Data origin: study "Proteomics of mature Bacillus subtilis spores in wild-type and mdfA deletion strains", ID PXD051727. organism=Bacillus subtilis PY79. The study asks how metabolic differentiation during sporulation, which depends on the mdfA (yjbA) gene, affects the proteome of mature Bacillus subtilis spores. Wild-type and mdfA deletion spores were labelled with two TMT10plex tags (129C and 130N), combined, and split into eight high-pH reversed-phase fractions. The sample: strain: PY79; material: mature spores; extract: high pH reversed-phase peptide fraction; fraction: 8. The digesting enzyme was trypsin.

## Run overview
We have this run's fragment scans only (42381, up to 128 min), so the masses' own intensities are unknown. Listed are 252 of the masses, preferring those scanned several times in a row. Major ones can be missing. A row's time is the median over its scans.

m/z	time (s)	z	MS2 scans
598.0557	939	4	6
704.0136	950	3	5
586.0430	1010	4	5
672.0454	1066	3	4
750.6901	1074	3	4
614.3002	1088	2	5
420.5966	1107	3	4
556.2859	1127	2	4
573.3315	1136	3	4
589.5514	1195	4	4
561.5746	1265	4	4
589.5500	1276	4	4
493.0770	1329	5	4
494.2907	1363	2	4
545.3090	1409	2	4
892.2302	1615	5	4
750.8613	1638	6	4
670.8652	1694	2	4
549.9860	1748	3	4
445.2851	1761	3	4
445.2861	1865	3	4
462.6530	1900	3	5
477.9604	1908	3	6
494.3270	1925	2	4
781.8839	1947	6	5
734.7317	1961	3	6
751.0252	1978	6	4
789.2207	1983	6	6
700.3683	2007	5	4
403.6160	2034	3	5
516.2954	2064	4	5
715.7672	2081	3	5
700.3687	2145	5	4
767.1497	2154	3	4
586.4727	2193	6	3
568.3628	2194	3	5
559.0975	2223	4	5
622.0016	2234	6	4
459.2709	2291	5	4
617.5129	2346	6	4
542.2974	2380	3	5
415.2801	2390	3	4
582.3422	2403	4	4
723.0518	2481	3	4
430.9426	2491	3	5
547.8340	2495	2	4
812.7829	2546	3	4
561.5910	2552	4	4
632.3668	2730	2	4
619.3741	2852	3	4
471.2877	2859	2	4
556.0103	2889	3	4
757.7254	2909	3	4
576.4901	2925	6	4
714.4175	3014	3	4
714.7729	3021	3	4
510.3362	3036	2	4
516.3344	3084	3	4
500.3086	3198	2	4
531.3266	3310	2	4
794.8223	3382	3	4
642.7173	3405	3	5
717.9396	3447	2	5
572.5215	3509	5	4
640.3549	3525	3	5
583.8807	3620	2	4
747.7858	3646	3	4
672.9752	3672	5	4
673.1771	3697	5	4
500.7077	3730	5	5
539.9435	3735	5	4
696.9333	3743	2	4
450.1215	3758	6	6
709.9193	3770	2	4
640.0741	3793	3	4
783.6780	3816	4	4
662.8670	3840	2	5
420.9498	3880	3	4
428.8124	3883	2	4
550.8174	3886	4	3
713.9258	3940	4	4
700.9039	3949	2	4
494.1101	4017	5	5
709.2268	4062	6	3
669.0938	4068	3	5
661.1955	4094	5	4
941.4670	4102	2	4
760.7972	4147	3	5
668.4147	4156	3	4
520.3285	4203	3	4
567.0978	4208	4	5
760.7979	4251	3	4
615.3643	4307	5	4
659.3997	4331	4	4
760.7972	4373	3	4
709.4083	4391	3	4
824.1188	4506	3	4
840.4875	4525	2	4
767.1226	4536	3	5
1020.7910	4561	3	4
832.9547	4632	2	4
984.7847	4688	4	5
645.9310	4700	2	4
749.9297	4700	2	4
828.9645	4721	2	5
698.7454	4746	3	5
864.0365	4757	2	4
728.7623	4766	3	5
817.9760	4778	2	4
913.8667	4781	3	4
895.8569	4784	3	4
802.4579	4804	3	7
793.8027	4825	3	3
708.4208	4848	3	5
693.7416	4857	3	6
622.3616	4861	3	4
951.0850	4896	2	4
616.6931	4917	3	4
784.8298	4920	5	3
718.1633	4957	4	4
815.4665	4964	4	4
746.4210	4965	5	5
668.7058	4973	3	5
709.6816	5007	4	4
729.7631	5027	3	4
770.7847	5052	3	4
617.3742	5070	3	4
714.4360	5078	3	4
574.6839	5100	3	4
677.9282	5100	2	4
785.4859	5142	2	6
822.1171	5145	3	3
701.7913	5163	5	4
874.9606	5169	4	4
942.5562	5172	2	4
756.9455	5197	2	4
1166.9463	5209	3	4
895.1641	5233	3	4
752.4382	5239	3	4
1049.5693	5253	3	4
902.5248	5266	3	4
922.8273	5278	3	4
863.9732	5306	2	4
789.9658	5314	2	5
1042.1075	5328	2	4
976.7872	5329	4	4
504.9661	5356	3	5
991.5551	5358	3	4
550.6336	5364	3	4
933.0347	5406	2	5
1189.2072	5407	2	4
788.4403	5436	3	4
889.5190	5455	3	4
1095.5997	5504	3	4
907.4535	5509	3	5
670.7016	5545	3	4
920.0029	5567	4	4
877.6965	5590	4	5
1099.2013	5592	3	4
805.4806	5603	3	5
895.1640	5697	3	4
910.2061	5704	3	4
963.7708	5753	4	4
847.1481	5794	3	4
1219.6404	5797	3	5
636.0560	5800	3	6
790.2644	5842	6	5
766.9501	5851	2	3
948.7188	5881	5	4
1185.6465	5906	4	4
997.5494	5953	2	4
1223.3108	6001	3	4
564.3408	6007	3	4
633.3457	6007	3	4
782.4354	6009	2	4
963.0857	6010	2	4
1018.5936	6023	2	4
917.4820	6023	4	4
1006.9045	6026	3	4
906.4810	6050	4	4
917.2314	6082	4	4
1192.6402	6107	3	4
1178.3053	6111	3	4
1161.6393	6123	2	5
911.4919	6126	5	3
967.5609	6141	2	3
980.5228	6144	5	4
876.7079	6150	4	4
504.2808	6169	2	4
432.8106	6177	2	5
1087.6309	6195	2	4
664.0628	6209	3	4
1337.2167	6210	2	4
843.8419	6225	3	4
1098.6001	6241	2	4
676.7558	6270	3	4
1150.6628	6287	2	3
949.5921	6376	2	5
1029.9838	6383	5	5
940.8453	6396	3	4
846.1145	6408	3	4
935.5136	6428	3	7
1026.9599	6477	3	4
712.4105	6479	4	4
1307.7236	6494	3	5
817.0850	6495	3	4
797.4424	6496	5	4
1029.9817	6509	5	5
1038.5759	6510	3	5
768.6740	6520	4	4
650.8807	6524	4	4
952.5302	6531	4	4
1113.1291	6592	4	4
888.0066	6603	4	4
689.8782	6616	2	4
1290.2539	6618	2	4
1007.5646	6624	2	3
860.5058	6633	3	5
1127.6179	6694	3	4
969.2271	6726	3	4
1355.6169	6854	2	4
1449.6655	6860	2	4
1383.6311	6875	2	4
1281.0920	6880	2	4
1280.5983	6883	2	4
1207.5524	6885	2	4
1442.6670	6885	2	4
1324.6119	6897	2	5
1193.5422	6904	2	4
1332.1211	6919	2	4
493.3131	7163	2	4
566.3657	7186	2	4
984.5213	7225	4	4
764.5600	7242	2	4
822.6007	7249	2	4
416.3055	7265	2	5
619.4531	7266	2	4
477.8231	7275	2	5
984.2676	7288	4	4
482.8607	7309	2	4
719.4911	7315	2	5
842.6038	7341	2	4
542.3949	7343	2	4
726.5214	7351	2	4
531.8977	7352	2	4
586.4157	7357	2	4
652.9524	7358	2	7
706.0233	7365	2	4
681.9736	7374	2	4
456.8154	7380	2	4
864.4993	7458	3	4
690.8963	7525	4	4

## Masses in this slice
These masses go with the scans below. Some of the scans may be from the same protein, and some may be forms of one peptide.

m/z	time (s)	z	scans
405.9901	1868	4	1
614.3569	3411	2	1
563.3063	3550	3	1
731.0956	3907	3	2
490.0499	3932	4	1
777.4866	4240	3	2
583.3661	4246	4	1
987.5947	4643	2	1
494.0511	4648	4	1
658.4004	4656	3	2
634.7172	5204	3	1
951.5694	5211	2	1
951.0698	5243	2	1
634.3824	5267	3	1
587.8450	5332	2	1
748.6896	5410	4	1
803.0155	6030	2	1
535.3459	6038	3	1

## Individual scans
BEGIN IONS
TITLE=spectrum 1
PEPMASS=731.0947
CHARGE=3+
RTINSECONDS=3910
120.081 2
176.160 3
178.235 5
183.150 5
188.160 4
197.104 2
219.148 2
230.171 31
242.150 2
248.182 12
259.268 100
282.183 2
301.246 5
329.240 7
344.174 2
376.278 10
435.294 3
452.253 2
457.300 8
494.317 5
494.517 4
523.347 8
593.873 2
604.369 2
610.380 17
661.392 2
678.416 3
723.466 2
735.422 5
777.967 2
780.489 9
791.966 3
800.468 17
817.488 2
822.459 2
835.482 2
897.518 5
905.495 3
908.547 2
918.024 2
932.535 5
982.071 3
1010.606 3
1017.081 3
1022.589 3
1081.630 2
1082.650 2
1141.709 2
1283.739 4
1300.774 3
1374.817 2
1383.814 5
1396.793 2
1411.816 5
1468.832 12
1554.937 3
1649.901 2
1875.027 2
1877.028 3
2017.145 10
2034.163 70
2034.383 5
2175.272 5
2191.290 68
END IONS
Proposed peptide: [+229.1629]-VQFGRPIAANQGISFK[+229.1629], probability 99%
Fragment ions: 2191.290 = p, 230.171 = intact tag, 800.468 = b5-NH3, 610.380 = y3, 1468.832 = b12, 376.278 = y1, 780.489 = y5, 523.347 = y2, 457.300 = b2, 329.240 = b1, 301.246 = a1, 1383.814 = a11, 1411.816 = b11, 897.518 = b6-NH3, 1283.739 = b10, 1022.589 = y7, 1010.606 = b7-NH3, 604.369 = b3, 817.488 = b5, 120.081 = F immonium, 282.183 = int(PIA), 723.466 = y4, 661.392 = b4, 908.547 = y6

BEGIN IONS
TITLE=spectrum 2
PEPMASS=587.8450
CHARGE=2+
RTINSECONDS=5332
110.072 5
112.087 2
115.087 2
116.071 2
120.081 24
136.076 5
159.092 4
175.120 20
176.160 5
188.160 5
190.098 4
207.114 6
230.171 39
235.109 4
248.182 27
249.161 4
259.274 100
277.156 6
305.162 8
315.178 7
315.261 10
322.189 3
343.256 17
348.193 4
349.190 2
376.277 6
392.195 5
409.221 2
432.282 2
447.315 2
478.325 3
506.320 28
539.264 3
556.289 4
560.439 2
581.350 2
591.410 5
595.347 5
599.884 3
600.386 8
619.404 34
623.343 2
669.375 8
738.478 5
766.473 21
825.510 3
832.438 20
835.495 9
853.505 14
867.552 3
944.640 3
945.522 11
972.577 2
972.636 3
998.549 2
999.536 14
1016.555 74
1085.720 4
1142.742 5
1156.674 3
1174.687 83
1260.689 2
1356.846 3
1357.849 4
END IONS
Proposed peptide: [+229.1629]-LYLFSFR, probability 99%
Fragment ions: 1174.687 = p, 230.171 = intact tag, 619.404 = b3, 506.320 = b2, 120.081 = F immonium, 766.473 = b4, 832.438 = y6, 175.120 = y1, 343.256 = b1, 853.505 = b5, 315.261 = a1, 835.495 = b5-H2O, 669.375 = y5, 305.162 = y2-NH3, 738.478 = a4, 136.076 = Y immonium, 591.410 = a3, 392.195 = y3-NH3, 556.289 = y4, 348.193 = int(LFS), 539.264 = y4-NH3, 825.510 = a5, 478.325 = a2, 322.189 = y2, 409.221 = y3, 112.087 = R-NH3 immonium

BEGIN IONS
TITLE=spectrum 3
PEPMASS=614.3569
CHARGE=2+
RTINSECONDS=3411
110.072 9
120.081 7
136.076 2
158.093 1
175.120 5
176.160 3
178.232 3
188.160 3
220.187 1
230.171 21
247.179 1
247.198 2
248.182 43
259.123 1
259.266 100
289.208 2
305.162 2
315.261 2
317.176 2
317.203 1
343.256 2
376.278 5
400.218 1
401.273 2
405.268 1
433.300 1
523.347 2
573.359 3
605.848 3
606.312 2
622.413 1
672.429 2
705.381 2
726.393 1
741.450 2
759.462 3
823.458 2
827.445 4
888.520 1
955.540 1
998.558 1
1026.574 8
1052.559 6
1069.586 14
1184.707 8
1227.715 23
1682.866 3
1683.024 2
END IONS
Proposed peptide: [+229.1629]-SAGYPFK[+229.1629], probability 90%
Fragment ions: 1227.715 = p, 230.171 = intact tag, 120.081 = F immonium, 376.278 = y1, 605.848 = p-NH3++, 136.076 = Y immonium, 705.381 = b5, 289.208 = a1, 523.347 = y2, 823.458 = y5-NH3, 317.203 = b1

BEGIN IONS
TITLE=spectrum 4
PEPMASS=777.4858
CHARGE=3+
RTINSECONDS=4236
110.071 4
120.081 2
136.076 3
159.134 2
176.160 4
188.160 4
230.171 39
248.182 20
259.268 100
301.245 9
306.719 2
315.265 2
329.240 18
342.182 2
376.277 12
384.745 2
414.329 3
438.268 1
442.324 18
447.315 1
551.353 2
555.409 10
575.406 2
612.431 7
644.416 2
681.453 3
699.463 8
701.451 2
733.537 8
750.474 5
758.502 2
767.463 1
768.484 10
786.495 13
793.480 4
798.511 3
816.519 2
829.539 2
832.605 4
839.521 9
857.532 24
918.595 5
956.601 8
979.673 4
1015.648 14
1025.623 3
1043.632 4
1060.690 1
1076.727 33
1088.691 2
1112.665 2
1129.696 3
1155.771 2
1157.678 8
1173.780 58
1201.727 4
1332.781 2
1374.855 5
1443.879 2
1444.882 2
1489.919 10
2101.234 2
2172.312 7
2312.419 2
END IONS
Proposed peptide: [+229.1629]-VILGSSAVSNPPFVK[+229.1629]K[+229.1629], probability 99%
Fragment ions: 1173.780 = y6, 230.171 = intact tag, 1076.727 = y5, 857.532 = b7, 329.240 = b1, 442.324 = b2, 786.495 = b6, 376.277 = y1, 555.409 = b3, 768.484 = b6-H2O, 301.245 = a1, 839.521 = b7-H2O, 956.601 = b8, 733.537 = y2, 699.463 = b5, 1157.678 = b10, 612.431 = b4, 1374.855 = y8, 832.605 = y3, 979.673 = y4, 1043.632 = b9, 798.511 = int(PPFVK[+229.1629]), 1025.623 = b9-H2O, 681.453 = b5-H2O, 414.329 = a2, 758.502 = a6, 644.416 = y7++, 829.539 = a7, 342.182 = int(PPF), 120.081 = F immonium

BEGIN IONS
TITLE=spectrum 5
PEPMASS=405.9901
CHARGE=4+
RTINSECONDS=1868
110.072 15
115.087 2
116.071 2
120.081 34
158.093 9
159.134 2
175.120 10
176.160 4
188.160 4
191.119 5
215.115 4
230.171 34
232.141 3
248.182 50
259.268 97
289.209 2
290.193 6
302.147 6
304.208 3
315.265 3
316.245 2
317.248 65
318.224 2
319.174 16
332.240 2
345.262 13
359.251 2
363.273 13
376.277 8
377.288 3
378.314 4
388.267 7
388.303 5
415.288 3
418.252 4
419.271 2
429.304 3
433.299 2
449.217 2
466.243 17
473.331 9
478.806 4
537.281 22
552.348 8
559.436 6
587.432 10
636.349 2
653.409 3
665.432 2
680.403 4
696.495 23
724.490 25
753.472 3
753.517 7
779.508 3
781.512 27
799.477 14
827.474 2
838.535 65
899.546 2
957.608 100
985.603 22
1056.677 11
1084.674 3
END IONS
Proposed peptide: [+229.1629]-K[+229.1629]HGGFVAFSGR, probability 99%
Fragment ions: 957.608 = a5, 838.535 = b4, 120.081 = F immonium, 230.171 = intact tag, 781.512 = b3, 724.490 = b2, 696.495 = a2, 985.603 = b5, 537.281 = y5, 466.243 = y4, 319.174 = y3, 110.072 = H immonium, 1056.677 = a6, 587.432 = b1, 175.120 = y1, 158.093 = y1-NH3, 753.517 = a3, 559.436 = a1, 302.147 = y3-NH3, 215.115 = y2-NH3, 1084.674 = b6, 232.141 = y2, 636.349 = y6, 449.217 = y4-NH3

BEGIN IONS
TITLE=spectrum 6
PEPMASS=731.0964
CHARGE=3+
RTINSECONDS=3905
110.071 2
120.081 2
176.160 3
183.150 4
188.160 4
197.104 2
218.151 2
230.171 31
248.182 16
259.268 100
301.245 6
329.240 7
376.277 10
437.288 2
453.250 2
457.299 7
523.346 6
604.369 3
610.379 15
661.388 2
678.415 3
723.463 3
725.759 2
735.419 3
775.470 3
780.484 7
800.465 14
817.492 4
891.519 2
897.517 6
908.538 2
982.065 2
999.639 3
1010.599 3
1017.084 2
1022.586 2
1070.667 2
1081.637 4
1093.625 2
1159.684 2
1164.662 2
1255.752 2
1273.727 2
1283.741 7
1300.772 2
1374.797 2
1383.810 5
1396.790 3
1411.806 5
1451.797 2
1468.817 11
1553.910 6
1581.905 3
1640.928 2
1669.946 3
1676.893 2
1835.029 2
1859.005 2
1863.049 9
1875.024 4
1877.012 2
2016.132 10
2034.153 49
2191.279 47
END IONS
The same precursor as scan 1 and at about the same time. Shared peaks include that scan's b12, y1, y2, y3, y4, y5, y6 and y7.
Proposed peptide: [+229.1629]-VQFGRPIAANQGISFK[+229.1629], probability 99%
Fragment ions: 2191.279 = p, 230.171 = intact tag, 610.379 = y3, 800.465 = b5-NH3, 1468.817 = b12, 376.277 = y1, 1863.049 = y15, 780.484 = y5, 329.240 = b1, 1283.741 = b10, 457.299 = b2, 301.245 = a1, 897.517 = b6-NH3, 523.346 = y2, 1553.910 = a13, 1411.806 = b11, 1383.810 = a11, 817.492 = b5, 1081.637 = b8-NH3, 1010.599 = b7-NH3, 604.369 = b3, 1581.905 = b13, 723.463 = y4, 1164.662 = y9, 908.538 = y6, 891.519 = y6-NH3, 1374.797 = y11, 1022.586 = y7, 1255.752 = a10, 661.388 = b4, 120.081 = F immonium, 1451.797 = b12-NH3, 1093.625 = y8

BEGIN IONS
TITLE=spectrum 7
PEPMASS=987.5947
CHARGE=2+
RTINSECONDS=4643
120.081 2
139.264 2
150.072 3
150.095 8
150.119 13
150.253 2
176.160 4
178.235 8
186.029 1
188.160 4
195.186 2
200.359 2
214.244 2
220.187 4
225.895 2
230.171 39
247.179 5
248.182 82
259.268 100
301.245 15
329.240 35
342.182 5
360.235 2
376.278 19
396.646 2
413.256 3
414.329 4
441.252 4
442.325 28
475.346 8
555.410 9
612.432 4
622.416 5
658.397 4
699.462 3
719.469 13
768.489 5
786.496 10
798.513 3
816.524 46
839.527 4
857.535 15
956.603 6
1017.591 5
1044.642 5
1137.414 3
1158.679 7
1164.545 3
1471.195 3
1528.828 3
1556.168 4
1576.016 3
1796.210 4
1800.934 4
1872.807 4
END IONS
Proposed peptide: [+229.1629]-VILGSSAVSNPPFVK[+229.1629] with an M+1 precursor, probability 98%
Fragment ions: 816.524 = y5, 230.171 = intact tag, 329.240 = b1, 442.325 = b2, 376.278 = y1, 857.535 = b7, 301.245 = a1, 719.469 = y4, 786.496 = b6, 555.410 = b3, 475.346 = y2, 956.603 = b8, 622.416 = y3, 1017.591 = y7, 768.489 = b6-H2O, 342.182 = int(PPF), 612.432 = b4, 441.252 = int(PPFV), 414.329 = a2, 839.527 = b7-H2O, 699.462 = b5, 120.081 = F immonium

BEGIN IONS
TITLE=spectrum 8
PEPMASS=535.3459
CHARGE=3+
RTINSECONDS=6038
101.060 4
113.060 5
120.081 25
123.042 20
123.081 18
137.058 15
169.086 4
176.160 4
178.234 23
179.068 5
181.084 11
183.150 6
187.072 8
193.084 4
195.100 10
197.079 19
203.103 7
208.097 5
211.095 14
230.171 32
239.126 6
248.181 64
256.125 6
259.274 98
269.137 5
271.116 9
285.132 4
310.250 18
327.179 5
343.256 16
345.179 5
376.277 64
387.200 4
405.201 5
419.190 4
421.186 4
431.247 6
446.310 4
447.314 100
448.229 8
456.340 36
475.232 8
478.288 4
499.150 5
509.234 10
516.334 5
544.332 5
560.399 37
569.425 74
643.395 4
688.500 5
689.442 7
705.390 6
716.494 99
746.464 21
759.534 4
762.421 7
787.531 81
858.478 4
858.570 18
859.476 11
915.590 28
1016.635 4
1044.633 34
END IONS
Proposed peptide: [+229.1629]-LLIFAAGELAK[+229.1629], probability 99%
Fragment ions: 447.314 = y2, 716.494 = b4, 787.531 = b5, 569.425 = b3, 376.277 = y1, 560.399 = y3, 456.340 = b2, 1044.633 = b8, 230.171 = intact tag, 915.590 = b7, 120.081 = F immonium, 746.464 = y5, 858.570 = b6, 343.256 = b1, 187.072 = int(GE), 689.442 = y4, 688.500 = a4, 759.534 = a5, 1016.635 = a8

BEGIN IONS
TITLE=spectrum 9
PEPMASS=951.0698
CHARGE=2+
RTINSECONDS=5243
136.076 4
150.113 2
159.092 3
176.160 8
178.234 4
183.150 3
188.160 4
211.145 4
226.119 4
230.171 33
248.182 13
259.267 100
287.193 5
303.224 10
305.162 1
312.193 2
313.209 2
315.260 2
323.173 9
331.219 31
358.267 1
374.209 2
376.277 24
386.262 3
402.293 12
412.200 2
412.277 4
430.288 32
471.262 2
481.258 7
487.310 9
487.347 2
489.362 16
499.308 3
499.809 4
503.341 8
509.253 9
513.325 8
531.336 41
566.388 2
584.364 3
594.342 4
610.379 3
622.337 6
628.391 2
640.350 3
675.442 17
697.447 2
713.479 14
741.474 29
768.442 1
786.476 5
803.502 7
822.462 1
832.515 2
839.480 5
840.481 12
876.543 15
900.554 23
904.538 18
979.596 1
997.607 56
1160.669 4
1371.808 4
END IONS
Proposed peptide: [+229.1629]-TVTPLYPPQWLK[+229.1629], probability 99%
Fragment ions: 997.607 = y6, 531.336 = b3, 230.171 = intact tag, 430.288 = b2, 331.219 = b1, 741.474 = b5, 376.277 = y1, 900.554 = y5, 904.538 = b6, 675.442 = y3, 489.362 = y2, 876.543 = a6, 713.479 = a5, 402.293 = a2, 303.224 = a1, 323.173 = int(PPQ), 509.253 = int(PPQW), 503.341 = a3, 513.325 = b3-H2O, 803.502 = y4, 622.337 = int(PPQWL), 786.476 = y4-NH3, 136.076 = Y immonium, 412.277 = b2-H2O, 211.145 = int(PL), 226.119 = int(PQ), 1160.669 = y7, 610.379 = b4-H2O, 183.150 = int(PL-CO), 499.308 = y6++, 159.092 = W immonium, 412.200 = int(PQW), 374.209 = int(PLY), 312.193 = int(TPL), 628.391 = b4, 471.262 = int(PLYP), 358.267 = y1-H2O

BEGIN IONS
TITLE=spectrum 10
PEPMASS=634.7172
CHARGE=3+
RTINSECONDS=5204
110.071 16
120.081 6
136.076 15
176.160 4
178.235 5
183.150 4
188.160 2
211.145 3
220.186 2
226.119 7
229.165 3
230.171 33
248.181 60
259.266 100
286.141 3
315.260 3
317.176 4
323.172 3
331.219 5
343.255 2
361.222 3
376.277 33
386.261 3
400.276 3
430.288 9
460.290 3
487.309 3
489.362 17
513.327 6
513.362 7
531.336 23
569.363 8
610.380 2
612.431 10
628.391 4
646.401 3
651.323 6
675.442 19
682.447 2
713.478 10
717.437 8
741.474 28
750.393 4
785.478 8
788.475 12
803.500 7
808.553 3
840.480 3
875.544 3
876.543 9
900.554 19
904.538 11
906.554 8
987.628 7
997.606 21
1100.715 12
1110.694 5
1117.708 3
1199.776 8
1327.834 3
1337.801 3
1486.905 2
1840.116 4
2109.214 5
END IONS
Proposed peptide: [+229.1629]-TVTPLYPPQWLK[+229.1629] with an M+1 precursor, probability 99%
Fragment ions: 376.277 = y1, 230.171 = intact tag, 741.474 = b5, 531.336 = b3, 997.606 = y6, 900.554 = y5, 675.442 = y3, 489.362 = y2, 136.076 = Y immonium, 904.538 = b6, 713.478 = a5, 876.543 = a6, 430.288 = b2, 803.500 = y4, 513.327 = b3-H2O, 331.219 = b1, 628.391 = b4, 323.172 = int(PPQ), 610.380 = b4-H2O

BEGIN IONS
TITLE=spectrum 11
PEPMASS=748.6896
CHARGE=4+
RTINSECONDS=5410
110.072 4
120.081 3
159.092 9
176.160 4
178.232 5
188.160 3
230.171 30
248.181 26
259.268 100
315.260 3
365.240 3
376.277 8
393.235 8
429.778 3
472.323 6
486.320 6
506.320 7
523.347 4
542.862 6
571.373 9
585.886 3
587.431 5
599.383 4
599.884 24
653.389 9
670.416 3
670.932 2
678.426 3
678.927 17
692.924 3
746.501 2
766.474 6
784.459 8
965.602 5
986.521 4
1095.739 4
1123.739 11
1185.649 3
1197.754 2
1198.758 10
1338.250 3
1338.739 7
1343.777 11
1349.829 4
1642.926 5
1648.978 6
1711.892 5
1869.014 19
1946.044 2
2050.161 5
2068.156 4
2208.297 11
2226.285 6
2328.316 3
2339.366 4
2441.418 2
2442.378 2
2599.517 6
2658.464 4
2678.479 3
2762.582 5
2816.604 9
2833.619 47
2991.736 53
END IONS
Proposed peptide: [+229.1629]-YLFIK[+229.1629]PEALDK[+229.1629]SDNFFK[+229.1629], probability 99%
Fragment ions: 2991.736 = p, 230.171 = intact tag, 1869.014 = y12, 1343.777 = y7, 2208.297 = b13, 1123.739 = b5, 653.389 = b3, 784.459 = y4, 393.235 = b1, 376.277 = y1, 506.320 = b2, 1648.978 = b10, 766.474 = b4, 2599.517 = y16, 2226.285 = y13, 1642.926 = y10, 986.521 = y6, 1349.829 = b7, 1095.739 = a5, 523.347 = y2, 2339.366 = y14, 365.240 = a1, 670.416 = y3, 120.081 = F immonium

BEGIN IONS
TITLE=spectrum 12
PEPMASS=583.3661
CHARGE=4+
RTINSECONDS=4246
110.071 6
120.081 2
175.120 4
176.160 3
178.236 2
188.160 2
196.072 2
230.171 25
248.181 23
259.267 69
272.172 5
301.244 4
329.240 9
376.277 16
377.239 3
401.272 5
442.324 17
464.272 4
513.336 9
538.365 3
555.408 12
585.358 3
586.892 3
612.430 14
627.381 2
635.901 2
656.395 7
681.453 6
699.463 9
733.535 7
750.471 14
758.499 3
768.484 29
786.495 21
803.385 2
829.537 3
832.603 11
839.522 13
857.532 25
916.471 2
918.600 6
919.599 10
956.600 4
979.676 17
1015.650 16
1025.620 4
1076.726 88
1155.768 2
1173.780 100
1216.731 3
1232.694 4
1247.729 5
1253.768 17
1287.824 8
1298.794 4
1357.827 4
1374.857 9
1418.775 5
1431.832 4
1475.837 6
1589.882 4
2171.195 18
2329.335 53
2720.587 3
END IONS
The same neutral mass as scan 4, in a different charge state and at about the same time. Shared peaks include scan 4's b8, y1, y2, y3, y4, y5, y6 and y8.
Proposed peptide: [+229.1629]-VILGSSAVSNPPFVK[+229.1629]K[+229.1629], probability 99%
Fragment ions: 1173.780 = y6, 1076.726 = y5, 768.484 = b6-H2O, 230.171 = intact tag, 857.532 = b7, 786.495 = b6, 442.324 = b2, 979.676 = y4, 376.277 = y1, 612.430 = b4, 839.522 = b7-H2O, 555.408 = b3, 832.603 = y3, 329.240 = b1, 699.463 = b5, 1374.857 = y8, 1287.824 = y7, 733.535 = y2, 681.453 = b5-H2O, 1025.620 = b9-H2O, 1357.827 = y8-NH3, 301.244 = a1, 956.600 = b8, 758.499 = a6, 829.537 = a7, 120.081 = F immonium, 635.901 = y7-NH3++

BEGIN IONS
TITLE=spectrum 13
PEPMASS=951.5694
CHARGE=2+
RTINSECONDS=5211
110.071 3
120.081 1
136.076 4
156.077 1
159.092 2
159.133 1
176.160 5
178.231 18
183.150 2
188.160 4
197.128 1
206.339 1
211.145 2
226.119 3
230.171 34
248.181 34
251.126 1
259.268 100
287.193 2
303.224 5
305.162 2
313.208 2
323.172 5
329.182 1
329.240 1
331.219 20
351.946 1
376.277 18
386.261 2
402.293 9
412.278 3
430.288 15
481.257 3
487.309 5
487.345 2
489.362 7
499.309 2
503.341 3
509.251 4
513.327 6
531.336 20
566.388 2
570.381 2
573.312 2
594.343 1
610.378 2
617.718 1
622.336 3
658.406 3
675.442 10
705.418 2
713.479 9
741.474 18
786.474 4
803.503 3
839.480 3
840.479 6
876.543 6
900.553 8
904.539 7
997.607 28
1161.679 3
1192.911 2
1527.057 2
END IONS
Proposed peptide: [+229.1629]-TVTPLYPPQWLK[+229.1629] with an M+1 precursor, probability 99%
Fragment ions: 230.171 = intact tag, 997.607 = y6, 331.219 = b1, 531.336 = b3, 741.474 = b5, 376.277 = y1, 430.288 = b2, 675.442 = y3, 713.479 = a5, 402.293 = a2, 900.553 = y5, 489.362 = y2, 904.539 = b6, 876.543 = a6, 513.327 = b3-H2O, 303.224 = a1, 323.172 = int(PPQ), 509.251 = int(PPQW), 136.076 = Y immonium, 786.474 = y4-NH3, 503.341 = a3, 803.503 = y4, 226.119 = int(PQ), 412.278 = b2-H2O, 622.336 = int(PPQWL), 211.145 = int(PL), 159.092 = W immonium, 183.150 = int(PL-CO), 499.309 = y6++, 610.378 = b4-H2O

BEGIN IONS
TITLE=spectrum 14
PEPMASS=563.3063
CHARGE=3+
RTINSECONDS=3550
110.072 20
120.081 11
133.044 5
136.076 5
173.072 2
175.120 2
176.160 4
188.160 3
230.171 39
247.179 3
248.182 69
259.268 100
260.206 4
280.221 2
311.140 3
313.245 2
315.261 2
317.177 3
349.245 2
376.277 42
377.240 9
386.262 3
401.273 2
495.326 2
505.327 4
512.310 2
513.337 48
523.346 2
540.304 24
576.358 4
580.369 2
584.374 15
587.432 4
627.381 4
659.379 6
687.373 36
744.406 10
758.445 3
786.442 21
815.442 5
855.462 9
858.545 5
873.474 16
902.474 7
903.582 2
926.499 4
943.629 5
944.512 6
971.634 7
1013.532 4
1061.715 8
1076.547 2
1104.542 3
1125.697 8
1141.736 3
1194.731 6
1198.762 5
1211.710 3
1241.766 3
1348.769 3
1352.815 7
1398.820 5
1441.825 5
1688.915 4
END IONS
Proposed peptide: [+229.1629]-FYFVSAC[+57.0215]AHK[+229.1629], probability 99%
Fragment ions: 513.337 = y2, 376.277 = y1, 230.171 = intact tag, 687.373 = b3, 540.304 = b2, 786.442 = b4, 110.072 = H immonium, 873.474 = b5, 584.374 = y3, 120.081 = F immonium, 744.406 = y4, 855.462 = b5-H2O, 377.240 = b1, 902.474 = y6, 944.512 = b6, 659.379 = a3, 133.044 = C(cam) immonium, 136.076 = Y immonium, 815.442 = y5, 926.499 = b6-H2O, 1104.542 = b7, 311.140 = int(YF), 758.445 = a4, 349.245 = a1, 495.326 = y2-H2O, 1076.547 = a7, 512.310 = a2

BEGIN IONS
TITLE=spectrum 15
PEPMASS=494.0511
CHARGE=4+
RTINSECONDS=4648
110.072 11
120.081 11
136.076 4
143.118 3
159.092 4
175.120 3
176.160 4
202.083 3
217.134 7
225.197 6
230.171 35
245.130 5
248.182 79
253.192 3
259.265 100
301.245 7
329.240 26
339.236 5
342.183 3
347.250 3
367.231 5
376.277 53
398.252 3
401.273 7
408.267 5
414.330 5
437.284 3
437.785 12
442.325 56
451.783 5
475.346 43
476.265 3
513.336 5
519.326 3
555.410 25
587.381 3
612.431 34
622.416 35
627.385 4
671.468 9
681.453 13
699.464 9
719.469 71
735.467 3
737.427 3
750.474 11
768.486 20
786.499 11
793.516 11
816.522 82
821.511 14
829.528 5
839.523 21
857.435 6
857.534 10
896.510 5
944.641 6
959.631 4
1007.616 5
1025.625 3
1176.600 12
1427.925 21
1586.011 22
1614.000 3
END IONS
Against scan 12, this peptide measures about 357.26 Da lighter. The peaks in common include scan 12's b1, b2, b3, b4, b5, b6, b7 and y1. Shifted by that mass: that scan's y3 to 475.346 (y2 here), y4 to 622.416 (y3 here), y5 to 719.469 (y4 here), y6 to 816.522 (y5 here).
Proposed peptide: [+229.1629]-VILGSSAVSNPPFVK[+229.1629], probability 99%
Fragment ions: 816.522 = y5, 719.469 = y4, 442.325 = b2, 376.277 = y1, 475.346 = y2, 230.171 = intact tag, 622.416 = y3, 612.431 = b4, 329.240 = b1, 555.410 = b3, 839.523 = b7-H2O, 768.486 = b6-H2O, 681.453 = b5-H2O, 120.081 = F immonium, 786.499 = b6, 857.534 = b7, 699.464 = b5, 671.468 = a5, 217.134 = int(PF-CO), 301.245 = a1, 245.130 = int(PF), 414.330 = a2, 1025.625 = b9-H2O, 342.183 = int(PPF), 202.083 = int(SN)

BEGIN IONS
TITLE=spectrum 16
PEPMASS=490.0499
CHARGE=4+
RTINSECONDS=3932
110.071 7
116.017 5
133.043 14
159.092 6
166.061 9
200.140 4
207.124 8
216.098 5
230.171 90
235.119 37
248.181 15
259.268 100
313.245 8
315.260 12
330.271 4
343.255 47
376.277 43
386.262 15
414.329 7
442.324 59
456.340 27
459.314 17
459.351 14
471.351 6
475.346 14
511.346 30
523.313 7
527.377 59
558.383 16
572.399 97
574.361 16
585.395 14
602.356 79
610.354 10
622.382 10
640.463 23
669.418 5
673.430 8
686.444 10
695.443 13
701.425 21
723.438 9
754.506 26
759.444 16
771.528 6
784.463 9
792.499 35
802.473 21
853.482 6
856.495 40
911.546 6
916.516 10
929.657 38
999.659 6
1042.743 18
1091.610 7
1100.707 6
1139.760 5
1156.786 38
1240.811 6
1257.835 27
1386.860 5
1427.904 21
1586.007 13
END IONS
Proposed peptide: [+229.1629]-LIAINIPHPHVM[+15.9949]K[+229.1629], probability 99%
Fragment ions: 230.171 = intact tag, 602.356 = y8++, 527.377 = b3, 343.255 = b1, 376.277 = y1, 856.495 = y5, 792.499 = y5-CH4SO, 456.340 = b2, 754.506 = b5, 640.463 = b4, 459.314 = y2-CH4SO, 558.383 = y3-CH4SO, 759.444 = y4, 695.443 = y4-CH4SO, 315.260 = a1, 622.382 = y3, 110.071 = H immonium, 523.313 = y2

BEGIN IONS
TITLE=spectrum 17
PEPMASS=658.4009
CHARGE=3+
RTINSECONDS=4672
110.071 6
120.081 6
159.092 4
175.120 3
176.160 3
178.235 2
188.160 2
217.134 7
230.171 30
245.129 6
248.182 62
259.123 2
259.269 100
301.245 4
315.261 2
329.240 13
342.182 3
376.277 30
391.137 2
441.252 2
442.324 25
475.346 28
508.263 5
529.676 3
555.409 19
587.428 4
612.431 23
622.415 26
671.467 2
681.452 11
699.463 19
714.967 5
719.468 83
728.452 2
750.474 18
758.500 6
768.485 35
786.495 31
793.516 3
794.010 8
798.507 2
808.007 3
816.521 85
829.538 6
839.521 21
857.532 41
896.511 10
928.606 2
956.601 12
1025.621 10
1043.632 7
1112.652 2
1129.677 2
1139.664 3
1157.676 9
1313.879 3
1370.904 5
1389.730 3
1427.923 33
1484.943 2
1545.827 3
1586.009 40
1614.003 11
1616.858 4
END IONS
Same neutral mass as scan 15, at another charge and at about the same time. The peaks in common include scan 15's b5, b6, b7, y1, y2, y3, y4 and y5.
Proposed peptide: [+229.1629]-VILGSSAVSNPPFVK[+229.1629], probability 99%
Fragment ions: 816.521 = y5, 719.468 = y4, 857.532 = b7, 768.485 = b6-H2O, 786.495 = b6, 230.171 = intact tag, 376.277 = y1, 475.346 = y2, 622.415 = y3, 442.324 = b2, 612.431 = b4, 839.521 = b7-H2O, 699.463 = b5, 555.409 = b3, 329.240 = b1, 956.601 = b8, 681.452 = b5-H2O, 1025.621 = b9-H2O, 1157.676 = b10, 217.134 = int(PF-CO), 1043.632 = b9, 245.129 = int(PF), 829.538 = a7, 120.081 = F immonium, 758.500 = a6, 301.245 = a1, 1139.664 = b10-H2O, 342.182 = int(PPF), 1129.677 = a10, 928.606 = a8, 671.467 = a5, 441.252 = int(PPFV)

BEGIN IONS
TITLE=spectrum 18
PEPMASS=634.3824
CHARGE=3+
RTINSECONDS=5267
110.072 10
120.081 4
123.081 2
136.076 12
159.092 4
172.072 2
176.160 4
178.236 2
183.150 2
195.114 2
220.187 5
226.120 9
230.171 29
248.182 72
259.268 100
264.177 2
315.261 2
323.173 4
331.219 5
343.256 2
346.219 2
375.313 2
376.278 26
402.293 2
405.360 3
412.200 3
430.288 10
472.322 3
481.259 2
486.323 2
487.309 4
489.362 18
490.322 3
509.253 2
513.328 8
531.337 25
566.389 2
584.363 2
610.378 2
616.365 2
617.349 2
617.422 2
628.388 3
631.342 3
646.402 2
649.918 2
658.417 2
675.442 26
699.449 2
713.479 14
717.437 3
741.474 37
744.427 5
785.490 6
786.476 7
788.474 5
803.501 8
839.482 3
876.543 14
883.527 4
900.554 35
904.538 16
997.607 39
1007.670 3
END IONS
The same neutral mass as scan 9, at another charge and at about the same time. Shared peaks include scan 9's b5, b6, y1, y2, y3, y4, y5 and y6.
Proposed peptide: [+229.1629]-TVTPLYPPQWLK[+229.1629], probability 99%
Fragment ions: 997.607 = y6, 741.474 = b5, 900.554 = y5, 230.171 = intact tag, 376.278 = y1, 675.442 = y3, 531.337 = b3, 489.362 = y2, 904.538 = b6, 876.543 = a6, 713.479 = a5, 136.076 = Y immonium, 430.288 = b2, 226.120 = int(PQ), 513.328 = b3-H2O, 803.501 = y4, 786.476 = y4-NH3, 785.490 = y4-H2O, 331.219 = b1, 159.092 = W immonium, 323.173 = int(PPQ), 883.527 = y5-NH3, 628.388 = b4, 412.200 = int(PQW), 658.417 = y3-NH3, 402.293 = a2, 610.378 = b4-H2O, 509.253 = int(PPQW), 195.114 = int(PP)

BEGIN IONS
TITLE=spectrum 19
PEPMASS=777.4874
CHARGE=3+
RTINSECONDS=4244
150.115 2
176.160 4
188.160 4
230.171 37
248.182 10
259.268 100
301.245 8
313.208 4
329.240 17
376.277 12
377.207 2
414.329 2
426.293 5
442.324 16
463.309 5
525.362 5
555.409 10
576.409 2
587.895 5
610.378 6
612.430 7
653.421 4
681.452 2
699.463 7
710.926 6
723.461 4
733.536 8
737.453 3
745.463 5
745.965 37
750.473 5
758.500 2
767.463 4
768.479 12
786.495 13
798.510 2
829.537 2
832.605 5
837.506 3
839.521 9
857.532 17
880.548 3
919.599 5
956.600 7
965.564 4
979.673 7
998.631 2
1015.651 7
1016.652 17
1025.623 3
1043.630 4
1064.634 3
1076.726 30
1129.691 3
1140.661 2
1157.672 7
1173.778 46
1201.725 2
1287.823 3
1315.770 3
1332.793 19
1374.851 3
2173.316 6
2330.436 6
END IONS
Same precursor as scan 4 and at about the same time. Shared peaks include scan 4's b10, y1, y2, y3, y4, y5, y6 and y8.
Proposed peptide: [+229.1629]-VILGSSAVSNPPFVK[+229.1629]K[+229.1629], probability 99%
Fragment ions: 1173.778 = y6, 230.171 = intact tag, 1076.726 = y5, 857.532 = b7, 329.240 = b1, 442.324 = b2, 786.495 = b6, 768.479 = b6-H2O, 376.277 = y1, 555.409 = b3, 839.521 = b7-H2O, 733.536 = y2, 301.245 = a1, 979.673 = y4, 612.430 = b4, 699.463 = b5, 956.600 = b8, 1157.672 = b10, 2330.436 = p, 832.605 = y3, 1043.630 = b9, 1025.623 = b9-H2O, 1374.851 = y8, 1287.823 = y7, 829.537 = a7, 798.510 = int(PPFVK[+229.1629]), 414.329 = a2, 681.452 = b5-H2O, 758.500 = a6
Probably mixed in: [+229.1629]-M[+15.9949]LVQNIFSK[+229.1629]/2 at m/z 777.46, with 463.309 = y2, 610.378 = y3, 723.461 = y4, 837.506 = y5, 965.564 = y6, 1064.634 = y7

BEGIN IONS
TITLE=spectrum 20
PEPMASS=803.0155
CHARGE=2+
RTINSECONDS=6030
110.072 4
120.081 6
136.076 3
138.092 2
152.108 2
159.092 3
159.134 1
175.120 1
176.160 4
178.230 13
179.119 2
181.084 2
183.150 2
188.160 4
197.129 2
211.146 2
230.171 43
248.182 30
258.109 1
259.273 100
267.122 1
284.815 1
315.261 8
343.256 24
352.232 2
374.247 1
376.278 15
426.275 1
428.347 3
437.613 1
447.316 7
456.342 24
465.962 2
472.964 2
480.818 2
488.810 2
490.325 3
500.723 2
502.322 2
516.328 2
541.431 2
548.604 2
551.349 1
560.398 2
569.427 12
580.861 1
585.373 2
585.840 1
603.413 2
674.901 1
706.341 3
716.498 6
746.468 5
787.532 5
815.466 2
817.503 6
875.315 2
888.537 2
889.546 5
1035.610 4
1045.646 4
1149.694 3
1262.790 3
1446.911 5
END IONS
Proposed peptide: [+229.1629]-LLIFAAGELAK[+229.1629] with an M+1 precursor, probability 99%
Fragment ions: 230.171 = intact tag, 456.342 = b2, 343.256 = b1, 376.278 = y1, 569.427 = b3, 315.261 = a1, 447.316 = y2, 817.503 = y6, 716.498 = b4, 120.081 = F immonium, 746.468 = y5, 787.532 = b5, 889.546 = y7 isotope, 1035.610 = y8, 428.347 = a2, 560.398 = y3, 888.537 = y7, 541.431 = a3, 258.109 = int(AGE), 374.247 = int(LIF)

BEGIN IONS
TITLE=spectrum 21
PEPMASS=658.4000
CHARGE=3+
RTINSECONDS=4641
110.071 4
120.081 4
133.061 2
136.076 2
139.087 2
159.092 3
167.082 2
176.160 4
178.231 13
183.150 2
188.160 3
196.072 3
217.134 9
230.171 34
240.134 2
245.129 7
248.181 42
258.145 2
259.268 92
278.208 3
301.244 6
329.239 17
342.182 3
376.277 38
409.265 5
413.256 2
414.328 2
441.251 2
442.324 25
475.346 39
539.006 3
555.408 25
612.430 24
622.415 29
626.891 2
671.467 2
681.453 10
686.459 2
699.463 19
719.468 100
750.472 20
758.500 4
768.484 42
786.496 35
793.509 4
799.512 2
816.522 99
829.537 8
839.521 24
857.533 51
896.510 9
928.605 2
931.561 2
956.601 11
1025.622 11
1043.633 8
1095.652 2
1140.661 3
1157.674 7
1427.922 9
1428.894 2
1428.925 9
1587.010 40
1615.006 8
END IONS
The same precursor as scan 17. Shared peaks include that scan's b8, b9, b10, y1, y2, y3, y4 and y5.
Proposed peptide: [+229.1629]-VILGSSAVSNPPFVK[+229.1629], probability 99%
Fragment ions: 719.468 = y4, 816.522 = y5, 857.533 = b7, 768.484 = b6-H2O, 475.346 = y2, 376.277 = y1, 786.496 = b6, 230.171 = intact tag, 622.415 = y3, 442.324 = b2, 555.408 = b3, 612.430 = b4, 839.521 = b7-H2O, 699.463 = b5, 329.239 = b1, 956.601 = b8, 1025.622 = b9-H2O, 681.453 = b5-H2O, 217.134 = int(PF-CO), 1043.633 = b9, 829.537 = a7, 245.129 = int(PF), 1157.674 = b10, 301.244 = a1, 758.500 = a6, 120.081 = F immonium, 342.182 = int(PPF), 928.605 = a8, 240.134 = int(LGS-H2O), 414.328 = a2, 671.467 = a5, 441.251 = int(PPFV), 258.145 = int(LGS)

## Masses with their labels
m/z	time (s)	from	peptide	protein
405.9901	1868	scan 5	[+229.1629]-K[+229.1629]HGGFVAFSGR	ykoX
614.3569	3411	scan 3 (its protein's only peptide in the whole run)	[+229.1629]-SAGYPFK[+229.1629]	tuaD (rests on one peptide)
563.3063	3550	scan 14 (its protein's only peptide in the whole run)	[+229.1629]-FYFVSAC[+57.0215]AHK[+229.1629]	kduI (rests on one peptide)
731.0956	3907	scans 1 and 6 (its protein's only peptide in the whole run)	[+229.1629]-VQFGRPIAANQGISFK[+229.1629]	mmgC (rests on one peptide)
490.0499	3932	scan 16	[+229.1629]-LIAINIPHPHVM[+15.9949]K[+229.1629]	yfhM
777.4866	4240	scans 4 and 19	[+229.1629]-VILGSSAVSNPPFVK[+229.1629]K[+229.1629]	hisA
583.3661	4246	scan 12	[+229.1629]-VILGSSAVSNPPFVK[+229.1629]K[+229.1629]	hisA
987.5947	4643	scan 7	[+229.1629]-VILGSSAVSNPPFVK[+229.1629] with an M+1 precursor	hisA
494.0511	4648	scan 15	[+229.1629]-VILGSSAVSNPPFVK[+229.1629]	hisA
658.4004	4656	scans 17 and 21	[+229.1629]-VILGSSAVSNPPFVK[+229.1629]	hisA
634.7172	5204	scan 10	[+229.1629]-TVTPLYPPQWLK[+229.1629] with an M+1 precursor	yfhM
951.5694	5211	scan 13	[+229.1629]-TVTPLYPPQWLK[+229.1629] with an M+1 precursor	yfhM
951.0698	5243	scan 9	[+229.1629]-TVTPLYPPQWLK[+229.1629]	yfhM
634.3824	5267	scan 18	[+229.1629]-TVTPLYPPQWLK[+229.1629]	yfhM
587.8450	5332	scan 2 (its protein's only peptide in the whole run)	[+229.1629]-LYLFSFR	queF (rests on one peptide)
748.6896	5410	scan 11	[+229.1629]-YLFIK[+229.1629]PEALDK[+229.1629]SDNFFK[+229.1629]	ykoX
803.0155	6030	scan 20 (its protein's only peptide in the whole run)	[+229.1629]-LLIFAAGELAK[+229.1629] with an M+1 precursor	ureA (rests on one peptide)
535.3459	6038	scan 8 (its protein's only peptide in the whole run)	[+229.1629]-LLIFAAGELAK[+229.1629]	ureA (rests on one peptide)

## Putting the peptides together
- Scans 4, 7, 12, 15, 17, 19 and 21: 2 peptides of 1-(5-phosphoribosyl)-5-[(5-phosphoribosylamino)methylideneamino] imidazole-4-carboxamide isomerase (hisA, O35006). These scans cover residues 103-118 of its 245 residues.
- Scans 5 and 11: 2 peptides of Uncharacterized membrane protein YkoX (ykoX, O34908). These scans cover residues 97-124 of its 221 residues.
- Scans 9, 10, 13, 16 and 18: 2 peptides of AB hydrolase superfamily protein YfhM (yfhM, O31581). These scans cover residues 123-147 of its 286 residues.